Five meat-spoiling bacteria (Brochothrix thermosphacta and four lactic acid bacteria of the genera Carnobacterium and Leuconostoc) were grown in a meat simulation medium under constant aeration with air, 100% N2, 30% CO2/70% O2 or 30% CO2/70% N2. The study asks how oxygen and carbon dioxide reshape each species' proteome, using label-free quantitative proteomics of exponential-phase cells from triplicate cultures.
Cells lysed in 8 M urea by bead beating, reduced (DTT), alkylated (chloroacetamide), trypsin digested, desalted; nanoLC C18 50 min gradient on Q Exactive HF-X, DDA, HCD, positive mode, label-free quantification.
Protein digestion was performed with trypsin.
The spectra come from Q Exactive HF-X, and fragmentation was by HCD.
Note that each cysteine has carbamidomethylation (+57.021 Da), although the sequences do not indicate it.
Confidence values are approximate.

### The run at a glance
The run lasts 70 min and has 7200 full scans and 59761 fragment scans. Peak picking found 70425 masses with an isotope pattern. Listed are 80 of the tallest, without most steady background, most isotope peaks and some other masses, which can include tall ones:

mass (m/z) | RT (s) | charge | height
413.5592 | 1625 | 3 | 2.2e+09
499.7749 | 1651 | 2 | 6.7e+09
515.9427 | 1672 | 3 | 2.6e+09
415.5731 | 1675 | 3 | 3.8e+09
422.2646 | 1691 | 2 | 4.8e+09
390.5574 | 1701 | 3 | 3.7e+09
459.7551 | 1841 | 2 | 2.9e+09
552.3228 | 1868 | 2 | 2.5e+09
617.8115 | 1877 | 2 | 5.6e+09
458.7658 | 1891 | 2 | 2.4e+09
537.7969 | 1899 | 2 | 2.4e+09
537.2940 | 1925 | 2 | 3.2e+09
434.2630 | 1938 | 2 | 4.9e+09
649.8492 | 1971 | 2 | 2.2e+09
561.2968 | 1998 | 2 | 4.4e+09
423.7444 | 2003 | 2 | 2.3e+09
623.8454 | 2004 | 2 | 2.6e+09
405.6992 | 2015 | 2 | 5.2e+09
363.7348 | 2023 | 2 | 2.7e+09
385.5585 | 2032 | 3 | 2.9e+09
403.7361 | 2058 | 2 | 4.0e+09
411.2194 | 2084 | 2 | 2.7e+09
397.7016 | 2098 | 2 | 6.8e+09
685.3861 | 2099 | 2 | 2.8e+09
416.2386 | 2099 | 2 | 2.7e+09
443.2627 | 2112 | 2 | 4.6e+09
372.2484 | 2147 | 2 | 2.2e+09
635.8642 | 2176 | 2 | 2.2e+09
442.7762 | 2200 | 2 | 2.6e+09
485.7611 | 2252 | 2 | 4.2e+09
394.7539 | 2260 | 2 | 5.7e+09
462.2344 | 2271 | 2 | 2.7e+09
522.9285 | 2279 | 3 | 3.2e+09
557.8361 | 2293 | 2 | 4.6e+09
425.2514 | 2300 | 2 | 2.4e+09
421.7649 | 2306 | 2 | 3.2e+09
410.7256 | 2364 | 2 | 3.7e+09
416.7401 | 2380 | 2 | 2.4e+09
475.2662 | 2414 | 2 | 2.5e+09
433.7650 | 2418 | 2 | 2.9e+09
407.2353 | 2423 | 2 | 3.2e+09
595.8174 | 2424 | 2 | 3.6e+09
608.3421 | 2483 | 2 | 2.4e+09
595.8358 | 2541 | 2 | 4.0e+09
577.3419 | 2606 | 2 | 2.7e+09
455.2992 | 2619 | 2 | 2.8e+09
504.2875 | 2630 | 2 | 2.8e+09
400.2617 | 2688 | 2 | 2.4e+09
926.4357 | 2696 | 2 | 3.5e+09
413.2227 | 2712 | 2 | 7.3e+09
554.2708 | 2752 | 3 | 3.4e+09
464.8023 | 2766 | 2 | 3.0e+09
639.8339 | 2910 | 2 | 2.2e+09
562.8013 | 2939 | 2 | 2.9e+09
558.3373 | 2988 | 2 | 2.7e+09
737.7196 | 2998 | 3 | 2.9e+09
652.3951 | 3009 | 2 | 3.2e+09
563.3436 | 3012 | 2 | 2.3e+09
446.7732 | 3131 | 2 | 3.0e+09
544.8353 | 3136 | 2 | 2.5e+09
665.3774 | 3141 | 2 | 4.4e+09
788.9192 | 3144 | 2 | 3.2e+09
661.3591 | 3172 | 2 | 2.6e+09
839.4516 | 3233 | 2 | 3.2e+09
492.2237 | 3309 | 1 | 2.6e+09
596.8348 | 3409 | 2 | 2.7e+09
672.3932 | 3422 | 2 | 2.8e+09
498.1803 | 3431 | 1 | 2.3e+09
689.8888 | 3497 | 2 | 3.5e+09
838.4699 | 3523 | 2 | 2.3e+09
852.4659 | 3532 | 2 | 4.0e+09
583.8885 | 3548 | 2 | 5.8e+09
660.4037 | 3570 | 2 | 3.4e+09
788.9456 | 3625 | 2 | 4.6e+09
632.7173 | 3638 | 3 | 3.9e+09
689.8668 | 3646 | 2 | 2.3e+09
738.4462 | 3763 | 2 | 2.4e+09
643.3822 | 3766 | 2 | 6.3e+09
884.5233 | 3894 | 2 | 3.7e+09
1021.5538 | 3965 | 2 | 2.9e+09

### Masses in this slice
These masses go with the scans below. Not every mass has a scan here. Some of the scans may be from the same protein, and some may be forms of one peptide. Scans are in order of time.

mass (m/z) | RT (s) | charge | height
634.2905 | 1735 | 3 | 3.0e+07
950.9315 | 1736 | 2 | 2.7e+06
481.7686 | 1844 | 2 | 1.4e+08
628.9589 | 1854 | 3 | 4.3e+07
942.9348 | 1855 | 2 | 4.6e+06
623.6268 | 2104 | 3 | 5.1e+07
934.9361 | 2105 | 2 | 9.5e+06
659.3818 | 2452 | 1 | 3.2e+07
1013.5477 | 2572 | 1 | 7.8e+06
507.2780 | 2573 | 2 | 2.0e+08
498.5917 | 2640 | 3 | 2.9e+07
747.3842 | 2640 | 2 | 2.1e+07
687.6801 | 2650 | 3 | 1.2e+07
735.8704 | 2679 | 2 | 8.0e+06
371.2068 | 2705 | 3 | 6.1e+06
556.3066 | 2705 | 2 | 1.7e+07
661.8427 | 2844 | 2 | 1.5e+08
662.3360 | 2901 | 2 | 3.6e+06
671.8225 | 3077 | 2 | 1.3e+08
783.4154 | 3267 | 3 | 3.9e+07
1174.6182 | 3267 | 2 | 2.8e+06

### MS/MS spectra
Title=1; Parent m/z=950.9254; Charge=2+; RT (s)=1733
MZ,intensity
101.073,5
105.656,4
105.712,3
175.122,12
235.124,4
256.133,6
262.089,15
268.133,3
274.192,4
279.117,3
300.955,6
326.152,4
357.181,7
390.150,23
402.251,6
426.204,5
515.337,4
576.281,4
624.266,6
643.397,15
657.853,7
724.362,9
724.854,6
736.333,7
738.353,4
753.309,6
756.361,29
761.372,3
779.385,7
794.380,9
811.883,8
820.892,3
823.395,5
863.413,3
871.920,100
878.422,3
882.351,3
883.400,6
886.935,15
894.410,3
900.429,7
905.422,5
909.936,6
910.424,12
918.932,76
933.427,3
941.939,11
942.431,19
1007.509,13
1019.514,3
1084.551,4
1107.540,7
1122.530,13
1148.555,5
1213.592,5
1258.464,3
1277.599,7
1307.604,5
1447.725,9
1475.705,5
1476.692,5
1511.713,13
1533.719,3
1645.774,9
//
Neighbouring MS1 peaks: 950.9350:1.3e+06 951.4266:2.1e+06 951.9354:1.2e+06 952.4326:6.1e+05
Top candidate: M(+15.99)NQPHEEM(+15.99)NDQLQVR, 90%
From: Lysine--tRNA ligase (lysS, A0A291BXU3)
Identified fragments:
- 101.073: imm. Q
- 175.122: y1
- 262.089: b2
- 274.192: y2
- 326.152: b3-CH4SO
- 357.181: DQL internal
- 390.150: b3
- 402.251: y3
- 515.337: y4
- 624.266: b5
- 643.397: y5
- 724.362: y12-CH4SO++
- 753.309: b6
- 756.361: y12++
- 811.883: y13-NH3++
- 882.351: b7
- 918.932: prec-CH4SO++
- 1019.514: y8
- 1084.551: y9-CH4SO
- 1148.555: y9
- 1213.592: y10-CH4SO
- 1258.464: b10
- 1277.599: y10
- 1511.713: y12

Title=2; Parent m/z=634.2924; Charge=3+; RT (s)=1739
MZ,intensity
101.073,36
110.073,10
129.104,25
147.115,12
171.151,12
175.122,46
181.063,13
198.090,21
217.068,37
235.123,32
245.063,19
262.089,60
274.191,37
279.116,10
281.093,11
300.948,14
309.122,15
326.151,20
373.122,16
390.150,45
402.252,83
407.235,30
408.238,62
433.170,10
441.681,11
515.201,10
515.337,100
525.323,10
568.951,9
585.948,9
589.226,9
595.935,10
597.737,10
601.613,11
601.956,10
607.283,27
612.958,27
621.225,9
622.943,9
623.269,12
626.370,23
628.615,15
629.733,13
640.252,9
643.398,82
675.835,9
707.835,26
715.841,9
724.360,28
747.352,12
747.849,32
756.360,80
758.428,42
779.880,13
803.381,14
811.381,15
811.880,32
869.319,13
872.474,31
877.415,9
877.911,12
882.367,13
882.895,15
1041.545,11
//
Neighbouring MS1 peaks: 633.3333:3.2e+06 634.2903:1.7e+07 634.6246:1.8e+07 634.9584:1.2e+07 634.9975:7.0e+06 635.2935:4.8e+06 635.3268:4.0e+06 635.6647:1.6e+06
The same neutral mass as scan 1, in a different charge state and at about the same time. Recurring here: that scan's b2, b3, y1, y2, y3, y4, y5 and y12++.
Top candidate: M(+15.99)NQPHEEM(+15.99)NDQLQVR, 99%
From: Lysine--tRNA ligase (lysS, A0A291BXU3)
Identified fragments:
- 101.073: imm. Q
- 110.073: imm. H
- 175.122: y1
- 198.090: b2-CH4SO
- 235.123: PH internal
- 245.063: b2-NH3
- 262.089: b2
- 274.191: y2
- 326.151: b3-CH4SO
- 373.122: b3-NH3
- 390.150: b3
- 402.252: y3
- 433.170: b7-NH3++
- 441.681: b7++
- 515.201: b8++
- 515.337: y4
- 612.958: prec-CH4SO+++
- 621.225: b10-NH3++
- 626.370: y5-NH3
- 628.615: prec-NH3+++
- 629.733: b10++
- 640.252: PHEEM(+15.99) internal
- 643.398: y5
- 675.835: y11-CH4SO++
- 707.835: y11++
- 724.360: y12-CH4SO++
- 747.352: y12-H2O++
- 747.849: y12-NH3++
- 756.360: y12++
- 758.428: y6
- 811.381: y13-H2O++
- 811.880: y13-NH3++
- 872.474: y7
- 877.415: y14++
- 877.911: y14++ 13C

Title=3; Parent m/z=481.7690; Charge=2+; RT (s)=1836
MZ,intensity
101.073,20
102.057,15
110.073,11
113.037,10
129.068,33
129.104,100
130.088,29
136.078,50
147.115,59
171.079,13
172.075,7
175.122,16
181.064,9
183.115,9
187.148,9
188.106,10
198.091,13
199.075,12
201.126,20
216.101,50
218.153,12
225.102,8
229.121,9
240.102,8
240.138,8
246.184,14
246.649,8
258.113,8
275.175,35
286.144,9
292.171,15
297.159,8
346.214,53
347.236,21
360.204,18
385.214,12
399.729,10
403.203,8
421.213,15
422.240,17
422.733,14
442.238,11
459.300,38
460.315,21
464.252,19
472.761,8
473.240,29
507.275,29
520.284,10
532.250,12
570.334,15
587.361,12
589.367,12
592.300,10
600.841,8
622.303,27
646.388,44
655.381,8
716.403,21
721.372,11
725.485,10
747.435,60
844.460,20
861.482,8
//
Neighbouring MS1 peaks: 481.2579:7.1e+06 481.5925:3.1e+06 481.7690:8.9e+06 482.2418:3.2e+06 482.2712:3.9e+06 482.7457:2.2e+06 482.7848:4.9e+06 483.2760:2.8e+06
Top candidate: TNTGELTVK, 99%
From: Lysine--tRNA ligase (lysS, A0A291BXU3)
Identified fragments:
- 102.057: imm. E
- 129.104: y1-H2O
- 130.088: y1-NH3
- 147.115: y1
- 188.106: a2
- 198.091: b2-H2O
- 199.075: b2-NH3
- 216.101: b2
- 246.184: y2
- 347.236: y3
- 422.240: y8-H2O++
- 422.733: y8-NH3++
- 460.315: y4
- 472.761: prec-H2O++
- 589.367: y5
- 646.388: y6
- 747.435: y7
- 844.460: y8-NH3
- 861.482: y8
Probably co-isolated: QNVDFGQR [z=2] - y1 175.122, y3 360.204, y4 507.275, y5 622.303, y6 721.372

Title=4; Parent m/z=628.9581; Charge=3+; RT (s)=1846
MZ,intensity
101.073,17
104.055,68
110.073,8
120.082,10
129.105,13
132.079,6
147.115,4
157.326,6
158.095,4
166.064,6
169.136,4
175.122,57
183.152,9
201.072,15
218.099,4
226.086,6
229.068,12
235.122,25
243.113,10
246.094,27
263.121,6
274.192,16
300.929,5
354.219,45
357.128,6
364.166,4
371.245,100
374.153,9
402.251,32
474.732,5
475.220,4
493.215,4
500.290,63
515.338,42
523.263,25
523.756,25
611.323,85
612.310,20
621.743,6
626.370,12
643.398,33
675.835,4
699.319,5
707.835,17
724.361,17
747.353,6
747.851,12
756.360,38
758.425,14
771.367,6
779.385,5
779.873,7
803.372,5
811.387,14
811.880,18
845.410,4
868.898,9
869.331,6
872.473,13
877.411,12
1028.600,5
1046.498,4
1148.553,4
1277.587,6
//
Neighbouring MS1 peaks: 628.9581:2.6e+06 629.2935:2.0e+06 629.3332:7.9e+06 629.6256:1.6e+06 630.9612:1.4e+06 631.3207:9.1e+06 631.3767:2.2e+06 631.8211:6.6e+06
Relative to scan 1, the neutral mass is about 15.98 Da lighter. The peaks in common include that scan's y1, y2, y3, y4, y5, y9, y10 and y12++.
Top candidate: MNQPHEEM(+15.99)NDQLQVR, 99%
From: Lysine--tRNA ligase (lysS, A0A291BXU3)
Identified fragments:
- 101.073: imm. Q
- 104.055: imm. M
- 110.073: imm. H
- 158.095: y1-NH3
- 175.122: y1
- 218.099: a2
- 229.068: b2-NH3
- 235.122: PH internal
- 243.113: NQ internal
- 246.094: b2
- 274.192: y2
- 357.128: b3-NH3
- 364.166: PHE internal
- 374.153: b3
- 402.251: y3
- 515.338: y4
- 621.743: b10++
- 626.370: y5-NH3
- 643.398: y5
- 675.835: y11-CH4SO++
- 699.319: y11-NH3++
- 707.835: y11++
- 724.361: y12-CH4SO++
- 747.353: y12-H2O++
- 747.851: y12-NH3++
- 756.360: y12++
- 758.425: y6
- 811.387: y13-H2O++
- 811.880: y13-NH3++
- 845.410: y14-CH4SO++
- 868.898: y14-NH3++
- 872.473: y7
- 877.411: y14++
- 1148.553: y9
- 1277.587: y10

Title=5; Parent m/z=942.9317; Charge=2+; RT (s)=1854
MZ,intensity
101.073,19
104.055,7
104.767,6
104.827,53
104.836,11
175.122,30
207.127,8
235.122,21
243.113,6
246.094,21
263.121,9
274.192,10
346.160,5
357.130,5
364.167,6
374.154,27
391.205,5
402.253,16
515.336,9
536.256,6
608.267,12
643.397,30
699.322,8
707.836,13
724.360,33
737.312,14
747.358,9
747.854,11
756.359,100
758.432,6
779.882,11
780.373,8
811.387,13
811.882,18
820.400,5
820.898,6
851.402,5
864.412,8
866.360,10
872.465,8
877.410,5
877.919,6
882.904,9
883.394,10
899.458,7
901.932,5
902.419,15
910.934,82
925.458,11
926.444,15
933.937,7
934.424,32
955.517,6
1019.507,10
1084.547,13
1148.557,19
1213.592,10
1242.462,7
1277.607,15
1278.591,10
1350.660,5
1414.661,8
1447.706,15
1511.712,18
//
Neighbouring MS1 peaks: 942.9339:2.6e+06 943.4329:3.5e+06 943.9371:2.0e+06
The same neutral mass as scan 4, at another charge and at about the same time. The peaks in common include scan 4's y5, y6, y7, y9, y10, y11++, y12++ and y14++.
Top candidate: MNQPHEEM(+15.99)NDQLQVR, 99%
From: Lysine--tRNA ligase (lysS, A0A291BXU3)
Identified fragments:
- 101.073: imm. Q
- 104.055: imm. M
- 175.122: y1
- 207.127: PH-CO internal
- 235.122: PH internal
- 243.113: NQ internal
- 246.094: b2
- 274.192: y2
- 346.160: a3
- 357.130: b3-NH3
- 364.167: PHE internal
- 374.154: b3
- 402.253: y3
- 515.336: y4
- 608.267: b5
- 643.397: y5
- 699.322: y11-NH3++
- 707.836: y11++
- 724.360: y12-CH4SO++
- 737.312: b6
- 747.358: y12-H2O++
- 747.854: y12-NH3++
- 756.359: y12++
- 758.432: y6
- 811.387: y13-H2O++
- 811.882: y13-NH3++
- 820.400: y13++
- 820.898: y13++ 13C
- 866.360: b7
- 872.465: y7
- 877.410: y14++
- 877.919: y14++ 13C
- 910.934: prec-CH4SO++
- 933.937: prec-H2O++
- 934.424: prec-NH3++
- 1019.507: y8
- 1084.547: y9-CH4SO
- 1148.557: y9
- 1213.592: y10-CH4SO
- 1242.462: b10
- 1277.607: y10
- 1350.660: y11-CH4SO
- 1414.661: y11
- 1447.706: y12-CH4SO
- 1511.712: y12

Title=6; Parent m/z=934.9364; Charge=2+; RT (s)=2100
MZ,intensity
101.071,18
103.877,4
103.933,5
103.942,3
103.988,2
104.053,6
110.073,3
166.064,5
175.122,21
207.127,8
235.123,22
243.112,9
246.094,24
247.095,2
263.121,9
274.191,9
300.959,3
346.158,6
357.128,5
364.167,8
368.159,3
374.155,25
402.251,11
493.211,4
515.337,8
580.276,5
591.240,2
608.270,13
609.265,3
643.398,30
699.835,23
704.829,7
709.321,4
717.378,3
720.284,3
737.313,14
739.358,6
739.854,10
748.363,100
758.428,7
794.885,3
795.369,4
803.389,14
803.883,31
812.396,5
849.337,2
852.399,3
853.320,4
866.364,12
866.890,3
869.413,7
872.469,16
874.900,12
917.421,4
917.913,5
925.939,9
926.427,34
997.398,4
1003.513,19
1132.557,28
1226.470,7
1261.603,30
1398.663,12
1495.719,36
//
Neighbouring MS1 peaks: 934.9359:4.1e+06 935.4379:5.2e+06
Relative to scan 5, the neutral mass is about 15.99 Da lighter. Recurring here: that scan's b7, y1, y2, y3, y4, y5, y6 and y7. Moved by the same mass: scan 5's b10 to 1226.470, y8 to 1003.513, y9 to 1132.557, y10 to 1261.603, y11 to 1398.663.
Top candidate: MNQPHEEMNDQLQVR, 99%
From: Lysine--tRNA ligase (lysS, A0A291BXU3)
Identified fragments:
- 101.071: imm. Q
- 104.053: imm. M
- 110.073: imm. H
- 175.122: y1
- 207.127: PH-CO internal
- 235.123: PH internal
- 243.112: NQ internal
- 246.094: b2
- 274.191: y2
- 346.158: a3
- 357.128: b3-NH3
- 364.167: PHE internal
- 374.155: b3
- 402.251: y3
- 493.211: PHEE internal
- 515.337: y4
- 580.276: a5
- 591.240: b5-NH3
- 608.270: b5
- 643.398: y5
- 699.835: y11++
- 709.321: a6
- 720.284: b6-NH3
- 737.313: b6
- 739.358: y12-H2O++
- 739.854: y12-NH3++
- 748.363: y12++
- 758.428: y6
- 803.389: y13-H2O++
- 803.883: y13-NH3++
- 812.396: y13++
- 849.337: b7-NH3
- 866.364: b7
- 869.413: y14++
- 872.469: y7
- 925.939: prec-H2O++
- 926.427: prec-NH3++
- 997.398: b8
- 1003.513: y8
- 1132.557: y9
- 1226.470: b10
- 1261.603: y10
- 1398.663: y11
- 1495.719: y12

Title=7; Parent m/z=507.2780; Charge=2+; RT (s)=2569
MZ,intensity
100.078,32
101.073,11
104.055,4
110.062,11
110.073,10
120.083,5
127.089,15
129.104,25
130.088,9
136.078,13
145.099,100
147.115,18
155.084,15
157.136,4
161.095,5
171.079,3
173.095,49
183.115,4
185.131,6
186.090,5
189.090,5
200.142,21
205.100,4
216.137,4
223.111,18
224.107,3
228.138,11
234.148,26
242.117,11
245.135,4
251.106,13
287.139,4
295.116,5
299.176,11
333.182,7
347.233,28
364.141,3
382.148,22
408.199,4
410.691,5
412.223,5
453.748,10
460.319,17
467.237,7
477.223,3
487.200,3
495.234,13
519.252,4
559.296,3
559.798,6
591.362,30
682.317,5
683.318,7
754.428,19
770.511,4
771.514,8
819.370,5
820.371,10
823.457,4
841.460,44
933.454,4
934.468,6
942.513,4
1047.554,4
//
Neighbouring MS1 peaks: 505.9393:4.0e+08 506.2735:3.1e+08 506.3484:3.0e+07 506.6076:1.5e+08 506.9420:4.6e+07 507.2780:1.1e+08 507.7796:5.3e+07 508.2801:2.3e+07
Top candidate: ATSYMILSK, 99%
From: Lysine--tRNA ligase (lysS, A0A291BXU3)
Identified fragments:
- 104.055: imm. M
- 129.104: y1-H2O
- 130.088: y1-NH3
- 136.078: imm. Y
- 145.099: a2
- 147.115: y1
- 155.084: b2-H2O
- 161.095: TS-CO internal
- 171.079: TS-H2O internal
- 173.095: b2
- 189.090: TS internal
- 216.137: y2-H2O
- 223.111: SY-CO internal
- 234.148: y2
- 242.117: b3-H2O
- 245.135: MI internal
- 251.106: SY internal
- 295.116: YM internal
- 347.233: y3
- 364.141: SYM-H2O internal
- 382.148: SYM internal
- 408.199: YMI internal
- 460.319: y4
- 495.234: SYMI internal
- 591.362: y5
- 754.428: y6
- 823.457: y7-H2O
- 841.460: y7
- 942.513: y8
Probably co-isolated: TANIALIHYADGEK [z=3] - b3 287.139, y3 333.182, y5 519.252, y6 682.317, y7 819.370

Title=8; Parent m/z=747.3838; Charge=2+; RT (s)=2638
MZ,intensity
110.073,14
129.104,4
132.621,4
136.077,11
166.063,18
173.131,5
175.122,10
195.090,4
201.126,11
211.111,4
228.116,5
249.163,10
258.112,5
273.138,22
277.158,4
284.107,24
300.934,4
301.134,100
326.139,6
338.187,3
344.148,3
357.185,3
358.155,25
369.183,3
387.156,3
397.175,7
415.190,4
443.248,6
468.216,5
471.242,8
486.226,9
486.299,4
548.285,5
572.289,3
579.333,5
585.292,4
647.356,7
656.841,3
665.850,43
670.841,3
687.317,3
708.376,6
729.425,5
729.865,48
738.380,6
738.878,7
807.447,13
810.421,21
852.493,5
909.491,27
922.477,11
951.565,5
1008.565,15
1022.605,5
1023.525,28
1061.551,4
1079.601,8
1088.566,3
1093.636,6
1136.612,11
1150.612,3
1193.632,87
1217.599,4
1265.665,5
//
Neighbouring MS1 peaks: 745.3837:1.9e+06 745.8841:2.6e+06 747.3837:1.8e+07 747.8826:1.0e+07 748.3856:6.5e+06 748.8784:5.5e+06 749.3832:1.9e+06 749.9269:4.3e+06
Top candidate: YHGLTDVEQIYR, 99%
From: Lysine--tRNA ligase (lysS, A0A291BXU3)
Identified fragments:
- 110.073: imm. H
- 136.077: imm. Y
- 175.122: y1
- 195.090: HG internal
- 249.163: IY-CO internal
- 258.112: EQ internal
- 273.138: a2
- 277.158: IY internal
- 301.134: b2
- 326.139: DVE-H2O internal
- 338.187: y2
- 344.148: DVE internal
- 358.155: b3
- 443.248: a4
- 471.242: b4
- 572.289: b5
- 579.333: y4
- 656.841: y11-H2O++
- 665.850: y11++
- 687.317: b6
- 708.376: y5
- 738.380: prec-H2O++
- 738.878: prec-H2O++ 13C
- 807.447: y6
- 922.477: y7
- 1023.525: y8
- 1136.612: y9
- 1193.632: y10

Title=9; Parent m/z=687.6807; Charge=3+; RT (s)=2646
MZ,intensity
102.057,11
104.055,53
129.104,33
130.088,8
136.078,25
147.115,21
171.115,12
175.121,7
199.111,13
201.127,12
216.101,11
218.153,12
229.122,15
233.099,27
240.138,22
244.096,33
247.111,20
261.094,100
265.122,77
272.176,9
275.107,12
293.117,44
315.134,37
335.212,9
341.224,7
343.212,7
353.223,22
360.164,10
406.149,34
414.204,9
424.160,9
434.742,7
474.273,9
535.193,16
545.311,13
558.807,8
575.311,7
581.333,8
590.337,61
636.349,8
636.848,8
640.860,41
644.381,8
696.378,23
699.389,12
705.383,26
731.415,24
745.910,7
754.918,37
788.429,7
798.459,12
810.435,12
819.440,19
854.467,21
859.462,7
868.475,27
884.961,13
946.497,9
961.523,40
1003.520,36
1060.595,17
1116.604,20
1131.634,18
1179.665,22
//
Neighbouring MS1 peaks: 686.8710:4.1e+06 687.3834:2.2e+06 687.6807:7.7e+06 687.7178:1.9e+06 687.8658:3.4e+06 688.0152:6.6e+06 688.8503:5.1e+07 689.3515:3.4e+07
Top candidate: EYMEVETPTLHSVAGGAAAK, 99%
From: Lysine--tRNA ligase (lysS, A0A291BXU3)
Identified fragments:
- 102.057: a1
- 104.055: imm. M
- 129.104: y1-H2O
- 130.088: y1-NH3
- 136.078: imm. Y
- 147.115: y1
- 171.115: VA internal
- 199.111: TP internal
- 201.127: y2-NH3
- 218.153: y2
- 229.122: EV internal
- 233.099: ME-CO internal
- 261.094: ME internal
- 265.122: a2
- 275.107: b2-H2O
- 293.117: b2
- 360.164: MEV internal
- 406.149: b3-H2O
- 424.160: b3
- 434.742: y10++
- 474.273: y6
- 535.193: b4-H2O
- 545.311: y7
- 581.333: y13-H2O++
- 590.337: y13++
- 640.860: y14++
- 644.381: y8
- 696.378: y15-H2O++
- 705.383: y15++
- 731.415: y9
- 745.910: y16-H2O++
- 754.918: y16++
- 810.435: y17-H2O++
- 819.440: y17++
- 868.475: y10
- 884.961: y18++
- 1179.665: y13

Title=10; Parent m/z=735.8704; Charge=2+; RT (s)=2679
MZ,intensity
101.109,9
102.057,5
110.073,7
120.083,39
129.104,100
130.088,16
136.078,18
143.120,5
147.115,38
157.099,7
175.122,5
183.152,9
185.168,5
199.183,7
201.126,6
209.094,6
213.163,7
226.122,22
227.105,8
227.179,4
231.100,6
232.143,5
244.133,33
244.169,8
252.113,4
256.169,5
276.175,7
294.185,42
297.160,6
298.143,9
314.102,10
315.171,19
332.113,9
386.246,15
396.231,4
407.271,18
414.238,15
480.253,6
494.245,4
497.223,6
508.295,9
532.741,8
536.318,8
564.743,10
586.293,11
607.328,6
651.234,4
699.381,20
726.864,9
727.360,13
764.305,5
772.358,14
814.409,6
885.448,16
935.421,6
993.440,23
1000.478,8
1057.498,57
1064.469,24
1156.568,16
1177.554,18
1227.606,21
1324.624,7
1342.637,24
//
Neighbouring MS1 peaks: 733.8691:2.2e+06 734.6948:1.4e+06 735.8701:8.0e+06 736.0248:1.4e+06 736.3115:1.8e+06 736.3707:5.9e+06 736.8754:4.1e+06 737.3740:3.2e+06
Top candidate: KDAVGDADYELFK, 99%
From: Lysine--tRNA ligase (lysS, A0A291BXU3)
Identified fragments:
- 101.109: a1
- 102.057: imm. E
- 120.083: imm. F
- 129.104: y1-H2O
- 130.088: y1-NH3
- 136.078: imm. Y
- 147.115: y1
- 157.099: VG internal
- 226.122: b2-H2O
- 227.105: b2-NH3
- 244.133: b2
- 276.175: y2-H2O
- 294.185: y2
- 297.160: b3-H2O
- 298.143: b3-NH3
- 315.171: b3
- 386.246: a4
- 396.231: b4-H2O
- 407.271: y3
- 414.238: b4
- 532.741: b10++
- 536.318: y4
- 586.293: b6
- 699.381: y5
- 726.864: prec-H2O++
- 727.360: prec-NH3++
- 772.358: b8
- 814.409: y6
- 885.448: y7
- 935.421: b9
- 1000.478: y8
- 1057.498: y9
- 1064.469: b10
- 1156.568: y10
- 1177.554: b11
- 1227.606: y11
- 1324.624: b12
- 1342.637: y12

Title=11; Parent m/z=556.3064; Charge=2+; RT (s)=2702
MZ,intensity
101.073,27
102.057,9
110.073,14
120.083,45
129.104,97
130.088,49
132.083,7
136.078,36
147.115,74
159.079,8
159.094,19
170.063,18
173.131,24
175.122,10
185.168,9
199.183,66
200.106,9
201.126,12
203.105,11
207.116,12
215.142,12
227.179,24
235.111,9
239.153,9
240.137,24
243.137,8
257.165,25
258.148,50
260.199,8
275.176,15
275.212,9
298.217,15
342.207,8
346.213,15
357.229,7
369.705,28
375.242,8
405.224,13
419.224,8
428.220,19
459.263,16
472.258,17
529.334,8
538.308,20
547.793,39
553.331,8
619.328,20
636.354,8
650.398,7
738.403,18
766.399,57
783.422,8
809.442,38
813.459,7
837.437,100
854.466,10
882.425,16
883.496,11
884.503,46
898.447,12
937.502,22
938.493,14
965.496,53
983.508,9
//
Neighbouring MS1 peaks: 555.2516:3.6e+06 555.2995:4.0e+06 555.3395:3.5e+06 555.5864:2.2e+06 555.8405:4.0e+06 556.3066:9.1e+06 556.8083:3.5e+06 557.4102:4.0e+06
Top candidate: SLRDFFAQK, 99%
From: Lysine--tRNA ligase (lysS, A0A291BXU3)
Identified fragments:
- 101.073: imm. Q
- 120.083: imm. F
- 129.104: y1-H2O
- 130.088: y1-NH3
- 147.115: y1
- 173.131: a2
- 200.106: AQ internal
- 201.126: b2
- 257.165: y2-H2O
- 258.148: y2-NH3
- 275.176: y2
- 346.213: y3
- 357.229: b3
- 419.224: b7++
- 472.258: b4
- 547.793: prec-NH3++
- 619.328: b5
- 738.403: a6
- 766.399: b6
- 809.442: a7
- 837.437: b7
- 937.502: a8
- 965.496: b8
Probably co-isolated: LLAYFIDKK [z=2] - b2 227.179, y2 275.212, b3 298.217, y5 650.398, y6 813.459, y7 884.503

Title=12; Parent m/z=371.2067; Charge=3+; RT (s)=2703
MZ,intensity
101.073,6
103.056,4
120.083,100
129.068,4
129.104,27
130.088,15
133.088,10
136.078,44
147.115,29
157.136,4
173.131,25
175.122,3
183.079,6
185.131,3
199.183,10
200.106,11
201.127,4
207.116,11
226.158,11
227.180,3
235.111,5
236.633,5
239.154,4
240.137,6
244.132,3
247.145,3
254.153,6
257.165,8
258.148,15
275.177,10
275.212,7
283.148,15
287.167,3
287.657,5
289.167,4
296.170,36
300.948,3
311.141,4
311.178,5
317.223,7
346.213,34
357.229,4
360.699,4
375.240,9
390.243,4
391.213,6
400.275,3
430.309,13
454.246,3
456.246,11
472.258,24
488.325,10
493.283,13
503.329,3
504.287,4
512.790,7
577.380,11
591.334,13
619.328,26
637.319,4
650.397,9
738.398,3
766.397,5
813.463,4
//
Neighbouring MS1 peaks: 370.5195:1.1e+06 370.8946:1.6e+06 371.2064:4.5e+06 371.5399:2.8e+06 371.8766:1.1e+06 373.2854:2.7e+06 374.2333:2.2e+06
Same neutral mass as scan 11, in a different charge state and at about the same time. The peaks in common include scan 11's b2, b3, b4, b5, b6, y1, y2 and y3.
Top candidate: SLRDFFAQK, 99%
From: Lysine--tRNA ligase (lysS, A0A291BXU3)
Identified fragments:
- 101.073: imm. Q
- 120.083: imm. F
- 129.104: y1-H2O
- 130.088: y1-NH3
- 147.115: y1
- 173.131: a2
- 200.106: AQ internal
- 201.127: b2
- 236.633: b4++
- 247.145: y4++
- 257.165: y2-H2O
- 258.148: y2-NH3
- 275.177: y2
- 346.213: y3
- 357.229: b3
- 454.246: b4-H2O
- 456.246: y7++
- 472.258: b4
- 493.283: y4
- 512.790: y8++
- 591.334: a5
- 619.328: b5
- 766.397: b6
Probably co-isolated: LLAYFIDKK [z=3] - b2 227.180, y2 275.212, y3 390.243, y4 503.329, y5 650.397, y6 813.463

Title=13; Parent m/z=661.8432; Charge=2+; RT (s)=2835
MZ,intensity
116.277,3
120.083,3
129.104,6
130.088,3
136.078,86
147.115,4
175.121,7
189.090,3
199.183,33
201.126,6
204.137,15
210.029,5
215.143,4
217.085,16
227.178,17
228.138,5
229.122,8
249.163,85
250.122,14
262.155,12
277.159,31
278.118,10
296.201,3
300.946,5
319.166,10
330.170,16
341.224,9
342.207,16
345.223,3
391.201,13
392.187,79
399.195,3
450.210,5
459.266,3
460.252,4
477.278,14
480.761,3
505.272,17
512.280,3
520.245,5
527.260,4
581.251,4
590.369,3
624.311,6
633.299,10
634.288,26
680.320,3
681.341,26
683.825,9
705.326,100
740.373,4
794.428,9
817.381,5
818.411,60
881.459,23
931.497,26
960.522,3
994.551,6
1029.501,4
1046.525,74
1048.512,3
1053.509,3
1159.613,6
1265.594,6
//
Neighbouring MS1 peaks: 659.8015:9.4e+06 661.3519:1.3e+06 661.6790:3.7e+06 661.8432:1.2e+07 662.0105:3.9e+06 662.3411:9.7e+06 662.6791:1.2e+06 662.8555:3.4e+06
Top candidate: YLDLIANEESR, 99%
From: Lysine--tRNA ligase (lysS, A0A291BXU3)
Identified fragments:
- 136.078: imm. Y
- 175.121: y1
- 199.183: LI-CO internal
- 201.126: LD-CO internal
- 227.178: LI internal
- 229.122: LD internal
- 249.163: a2
- 262.155: y2
- 277.159: b2
- 342.207: LDL internal
- 391.201: y3
- 392.187: b3
- 477.278: a4
- 505.272: b4
- 520.245: y4
- 634.288: y5
- 705.326: y6
- 818.411: y7
- 931.497: y8
- 1029.501: y9-NH3
- 1046.525: y9
- 1159.613: y10
Probably co-isolated: SELLSIGGGTYAR [z=2] - b2 217.085, b3 330.170, y7 681.341, y8 794.428, y9 881.459, y10 994.551

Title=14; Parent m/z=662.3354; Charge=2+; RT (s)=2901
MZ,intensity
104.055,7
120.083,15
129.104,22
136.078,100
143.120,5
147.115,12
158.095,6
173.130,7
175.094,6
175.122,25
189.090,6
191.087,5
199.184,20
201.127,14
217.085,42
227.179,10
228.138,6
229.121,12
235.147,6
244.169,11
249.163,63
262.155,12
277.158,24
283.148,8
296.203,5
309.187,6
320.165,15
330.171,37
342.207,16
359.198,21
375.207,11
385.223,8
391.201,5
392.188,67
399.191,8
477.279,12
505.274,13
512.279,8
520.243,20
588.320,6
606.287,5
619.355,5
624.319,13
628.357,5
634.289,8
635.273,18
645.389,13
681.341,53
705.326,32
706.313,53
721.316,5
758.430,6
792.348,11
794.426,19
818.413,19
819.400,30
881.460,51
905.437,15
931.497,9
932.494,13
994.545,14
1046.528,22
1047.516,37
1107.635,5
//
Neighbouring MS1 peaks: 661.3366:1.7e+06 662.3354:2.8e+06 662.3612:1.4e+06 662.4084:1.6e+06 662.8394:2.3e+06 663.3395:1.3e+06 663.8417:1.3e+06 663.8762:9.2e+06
Against scan 13, this peptide measures about 0.98 Da heavier. Recurring here: scan 13's b2, b3, b4, y1, y2, y3 and y4. Shifted by that mass: that scan's y5 to 635.273, y6 to 706.313, y7 to 819.400, y8 to 932.494, y9 to 1047.516.
Top candidate: YLDLIAN(+0.98)EESR, 98%
From: Lysine--tRNA ligase (lysS, A0A291BXU3)
Identified fragments:
- 136.078: imm. Y
- 158.095: y1-NH3
- 175.122: y1
- 189.090: ES-CO internal
- 199.184: LI-CO internal
- 201.127: LD-CO internal
- 217.085: ES internal
- 227.179: LI internal
- 229.121: LD internal
- 249.163: a2
- 262.155: y2
- 277.158: b2
- 342.207: LDL internal
- 391.201: y3
- 392.188: b3
- 477.279: a4
- 505.274: b4
- 520.243: y4
- 635.273: y5
- 706.313: y6
- 819.400: y7
- 932.494: y8
- 1047.516: y9

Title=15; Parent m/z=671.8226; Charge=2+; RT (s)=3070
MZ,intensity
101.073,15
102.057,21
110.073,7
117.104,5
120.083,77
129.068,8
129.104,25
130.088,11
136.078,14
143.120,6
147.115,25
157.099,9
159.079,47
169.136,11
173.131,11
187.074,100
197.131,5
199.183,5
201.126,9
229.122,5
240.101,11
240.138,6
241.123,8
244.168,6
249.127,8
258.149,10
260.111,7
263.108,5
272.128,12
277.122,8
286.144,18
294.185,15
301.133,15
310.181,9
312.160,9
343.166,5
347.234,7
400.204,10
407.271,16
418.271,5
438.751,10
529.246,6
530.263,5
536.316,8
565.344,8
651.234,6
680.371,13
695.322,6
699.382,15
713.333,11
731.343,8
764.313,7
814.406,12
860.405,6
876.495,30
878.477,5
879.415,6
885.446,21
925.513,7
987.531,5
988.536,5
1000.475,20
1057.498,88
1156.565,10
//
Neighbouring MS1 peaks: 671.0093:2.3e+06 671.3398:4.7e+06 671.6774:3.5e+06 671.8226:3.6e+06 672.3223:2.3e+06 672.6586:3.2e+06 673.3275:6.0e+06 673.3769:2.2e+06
Against scan 10, this peptide measures about 128.10 Da lighter. Recurring here: that scan's y3, y4, y5, y6, y7, y8, y9 and y10. Shifted by that mass: scan 10's b3 to 187.074 (b2 here), b4 to 286.144 (b3 here).
Top candidate: DAVGDADYELFK, 99%
From: Lysine--tRNA ligase (lysS, A0A291BXU3)
Identified fragments:
- 102.057: imm. E
- 120.083: imm. F
- 129.104: y1-H2O
- 130.088: y1-NH3
- 136.078: imm. Y
- 147.115: y1
- 157.099: VG internal
- 159.079: a2
- 187.074: b2
- 258.149: a3
- 272.128: VGD internal
- 286.144: b3
- 294.185: y2
- 343.166: b4
- 407.271: y3
- 536.316: y4
- 699.382: y5
- 814.406: y6
- 885.446: y7
- 1000.475: y8
- 1057.498: y9
- 1156.565: y10
Probably co-isolated: YHVETTFEQPVDFASIK [z=3] - b2 301.133, y3 347.234, b3 400.204, y4 418.271, b4 529.246, y5 565.344, y6 680.371, b6 731.343, y8 876.495

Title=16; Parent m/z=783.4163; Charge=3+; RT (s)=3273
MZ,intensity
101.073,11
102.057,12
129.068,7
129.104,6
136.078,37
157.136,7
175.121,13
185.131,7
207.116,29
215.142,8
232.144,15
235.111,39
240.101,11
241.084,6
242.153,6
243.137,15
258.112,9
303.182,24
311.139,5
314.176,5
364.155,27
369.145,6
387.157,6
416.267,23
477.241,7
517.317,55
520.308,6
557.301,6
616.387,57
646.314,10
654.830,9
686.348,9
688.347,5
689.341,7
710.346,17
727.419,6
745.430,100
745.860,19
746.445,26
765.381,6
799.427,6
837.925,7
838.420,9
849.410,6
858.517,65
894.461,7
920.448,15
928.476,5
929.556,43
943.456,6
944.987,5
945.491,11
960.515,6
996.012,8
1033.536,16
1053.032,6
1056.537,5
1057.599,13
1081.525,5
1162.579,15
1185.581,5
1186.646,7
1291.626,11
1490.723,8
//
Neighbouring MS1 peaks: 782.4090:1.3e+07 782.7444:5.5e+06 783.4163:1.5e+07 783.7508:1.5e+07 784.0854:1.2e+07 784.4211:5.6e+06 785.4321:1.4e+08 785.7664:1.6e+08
Top candidate: YAEIDKEALEEQAIEVTIAGR, 99%
From: Lysine--tRNA ligase (lysS, A0A291BXU3)
Identified fragments:
- 101.073: imm. Q
- 102.057: imm. E
- 129.068: AG internal
- 136.078: imm. Y
- 157.136: AL-CO internal
- 175.121: y1
- 185.131: AL internal
- 207.116: a2
- 215.142: TI internal
- 232.144: y2
- 235.111: b2
- 240.101: EQ-H2O internal
- 242.153: IAG internal
- 243.137: EI internal
- 258.112: EQ internal
- 303.182: y3
- 314.176: AEI internal
- 364.155: b3
- 369.145: EEQ-H2O internal
- 387.157: EEQ internal
- 416.267: y4
- 477.241: b4
- 517.317: y5
- 520.308: y10-H2O++
- 616.387: y6
- 646.314: b11++
- 710.346: b12++
- 727.419: y7-H2O
- 745.430: y7
- 745.860: b13++
- 849.410: b7
- 858.517: y8
- 920.448: b8
- 929.556: y9
- 1033.536: b9
- 1162.579: b10
- 1291.626: b11
- 1490.723: b13

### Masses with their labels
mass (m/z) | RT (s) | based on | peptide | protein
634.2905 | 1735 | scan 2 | M(+15.99)NQPHEEM(+15.99)NDQLQVR | lysS
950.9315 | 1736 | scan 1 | M(+15.99)NQPHEEM(+15.99)NDQLQVR | lysS
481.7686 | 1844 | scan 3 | TNTGELTVK | lysS
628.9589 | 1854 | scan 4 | MNQPHEEM(+15.99)NDQLQVR | lysS
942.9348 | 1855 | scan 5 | MNQPHEEM(+15.99)NDQLQVR | lysS
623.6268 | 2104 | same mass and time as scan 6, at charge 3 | MNQPHEEMNDQLQVR | lysS
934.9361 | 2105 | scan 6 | MNQPHEEMNDQLQVR | lysS
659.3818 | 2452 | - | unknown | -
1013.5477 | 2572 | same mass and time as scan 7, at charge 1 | ATSYMILSK | lysS
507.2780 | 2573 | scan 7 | ATSYMILSK | lysS
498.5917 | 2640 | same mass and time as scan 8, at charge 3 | YHGLTDVEQIYR | lysS
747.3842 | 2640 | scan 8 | YHGLTDVEQIYR | lysS
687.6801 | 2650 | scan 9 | EYMEVETPTLHSVAGGAAAK | lysS
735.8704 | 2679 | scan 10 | KDAVGDADYELFK | lysS
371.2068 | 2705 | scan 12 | SLRDFFAQK | lysS
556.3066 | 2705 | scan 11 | SLRDFFAQK | lysS
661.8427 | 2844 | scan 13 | YLDLIANEESR | lysS
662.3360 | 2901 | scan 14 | YLDLIAN(+0.98)EESR | lysS
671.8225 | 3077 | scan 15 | DAVGDADYELFK | lysS
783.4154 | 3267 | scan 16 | YAEIDKEALEEQAIEVTIAGR | lysS
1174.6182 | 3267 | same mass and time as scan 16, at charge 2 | YAEIDKEALEEQAIEVTIAGR | lysS

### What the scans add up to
- Scans 1, 2, 3, 4, 5, 6, 7, 8, 9, 10, 11, 12, 13, 14, 15 and 16: 10 peptides of Lysine--tRNA ligase (lysS, A0A291BXU3). These scans cover residues 10-24, 56-76, 104-116, 133-150, 159-170, 173-183 and 195-223 of its 506 residues.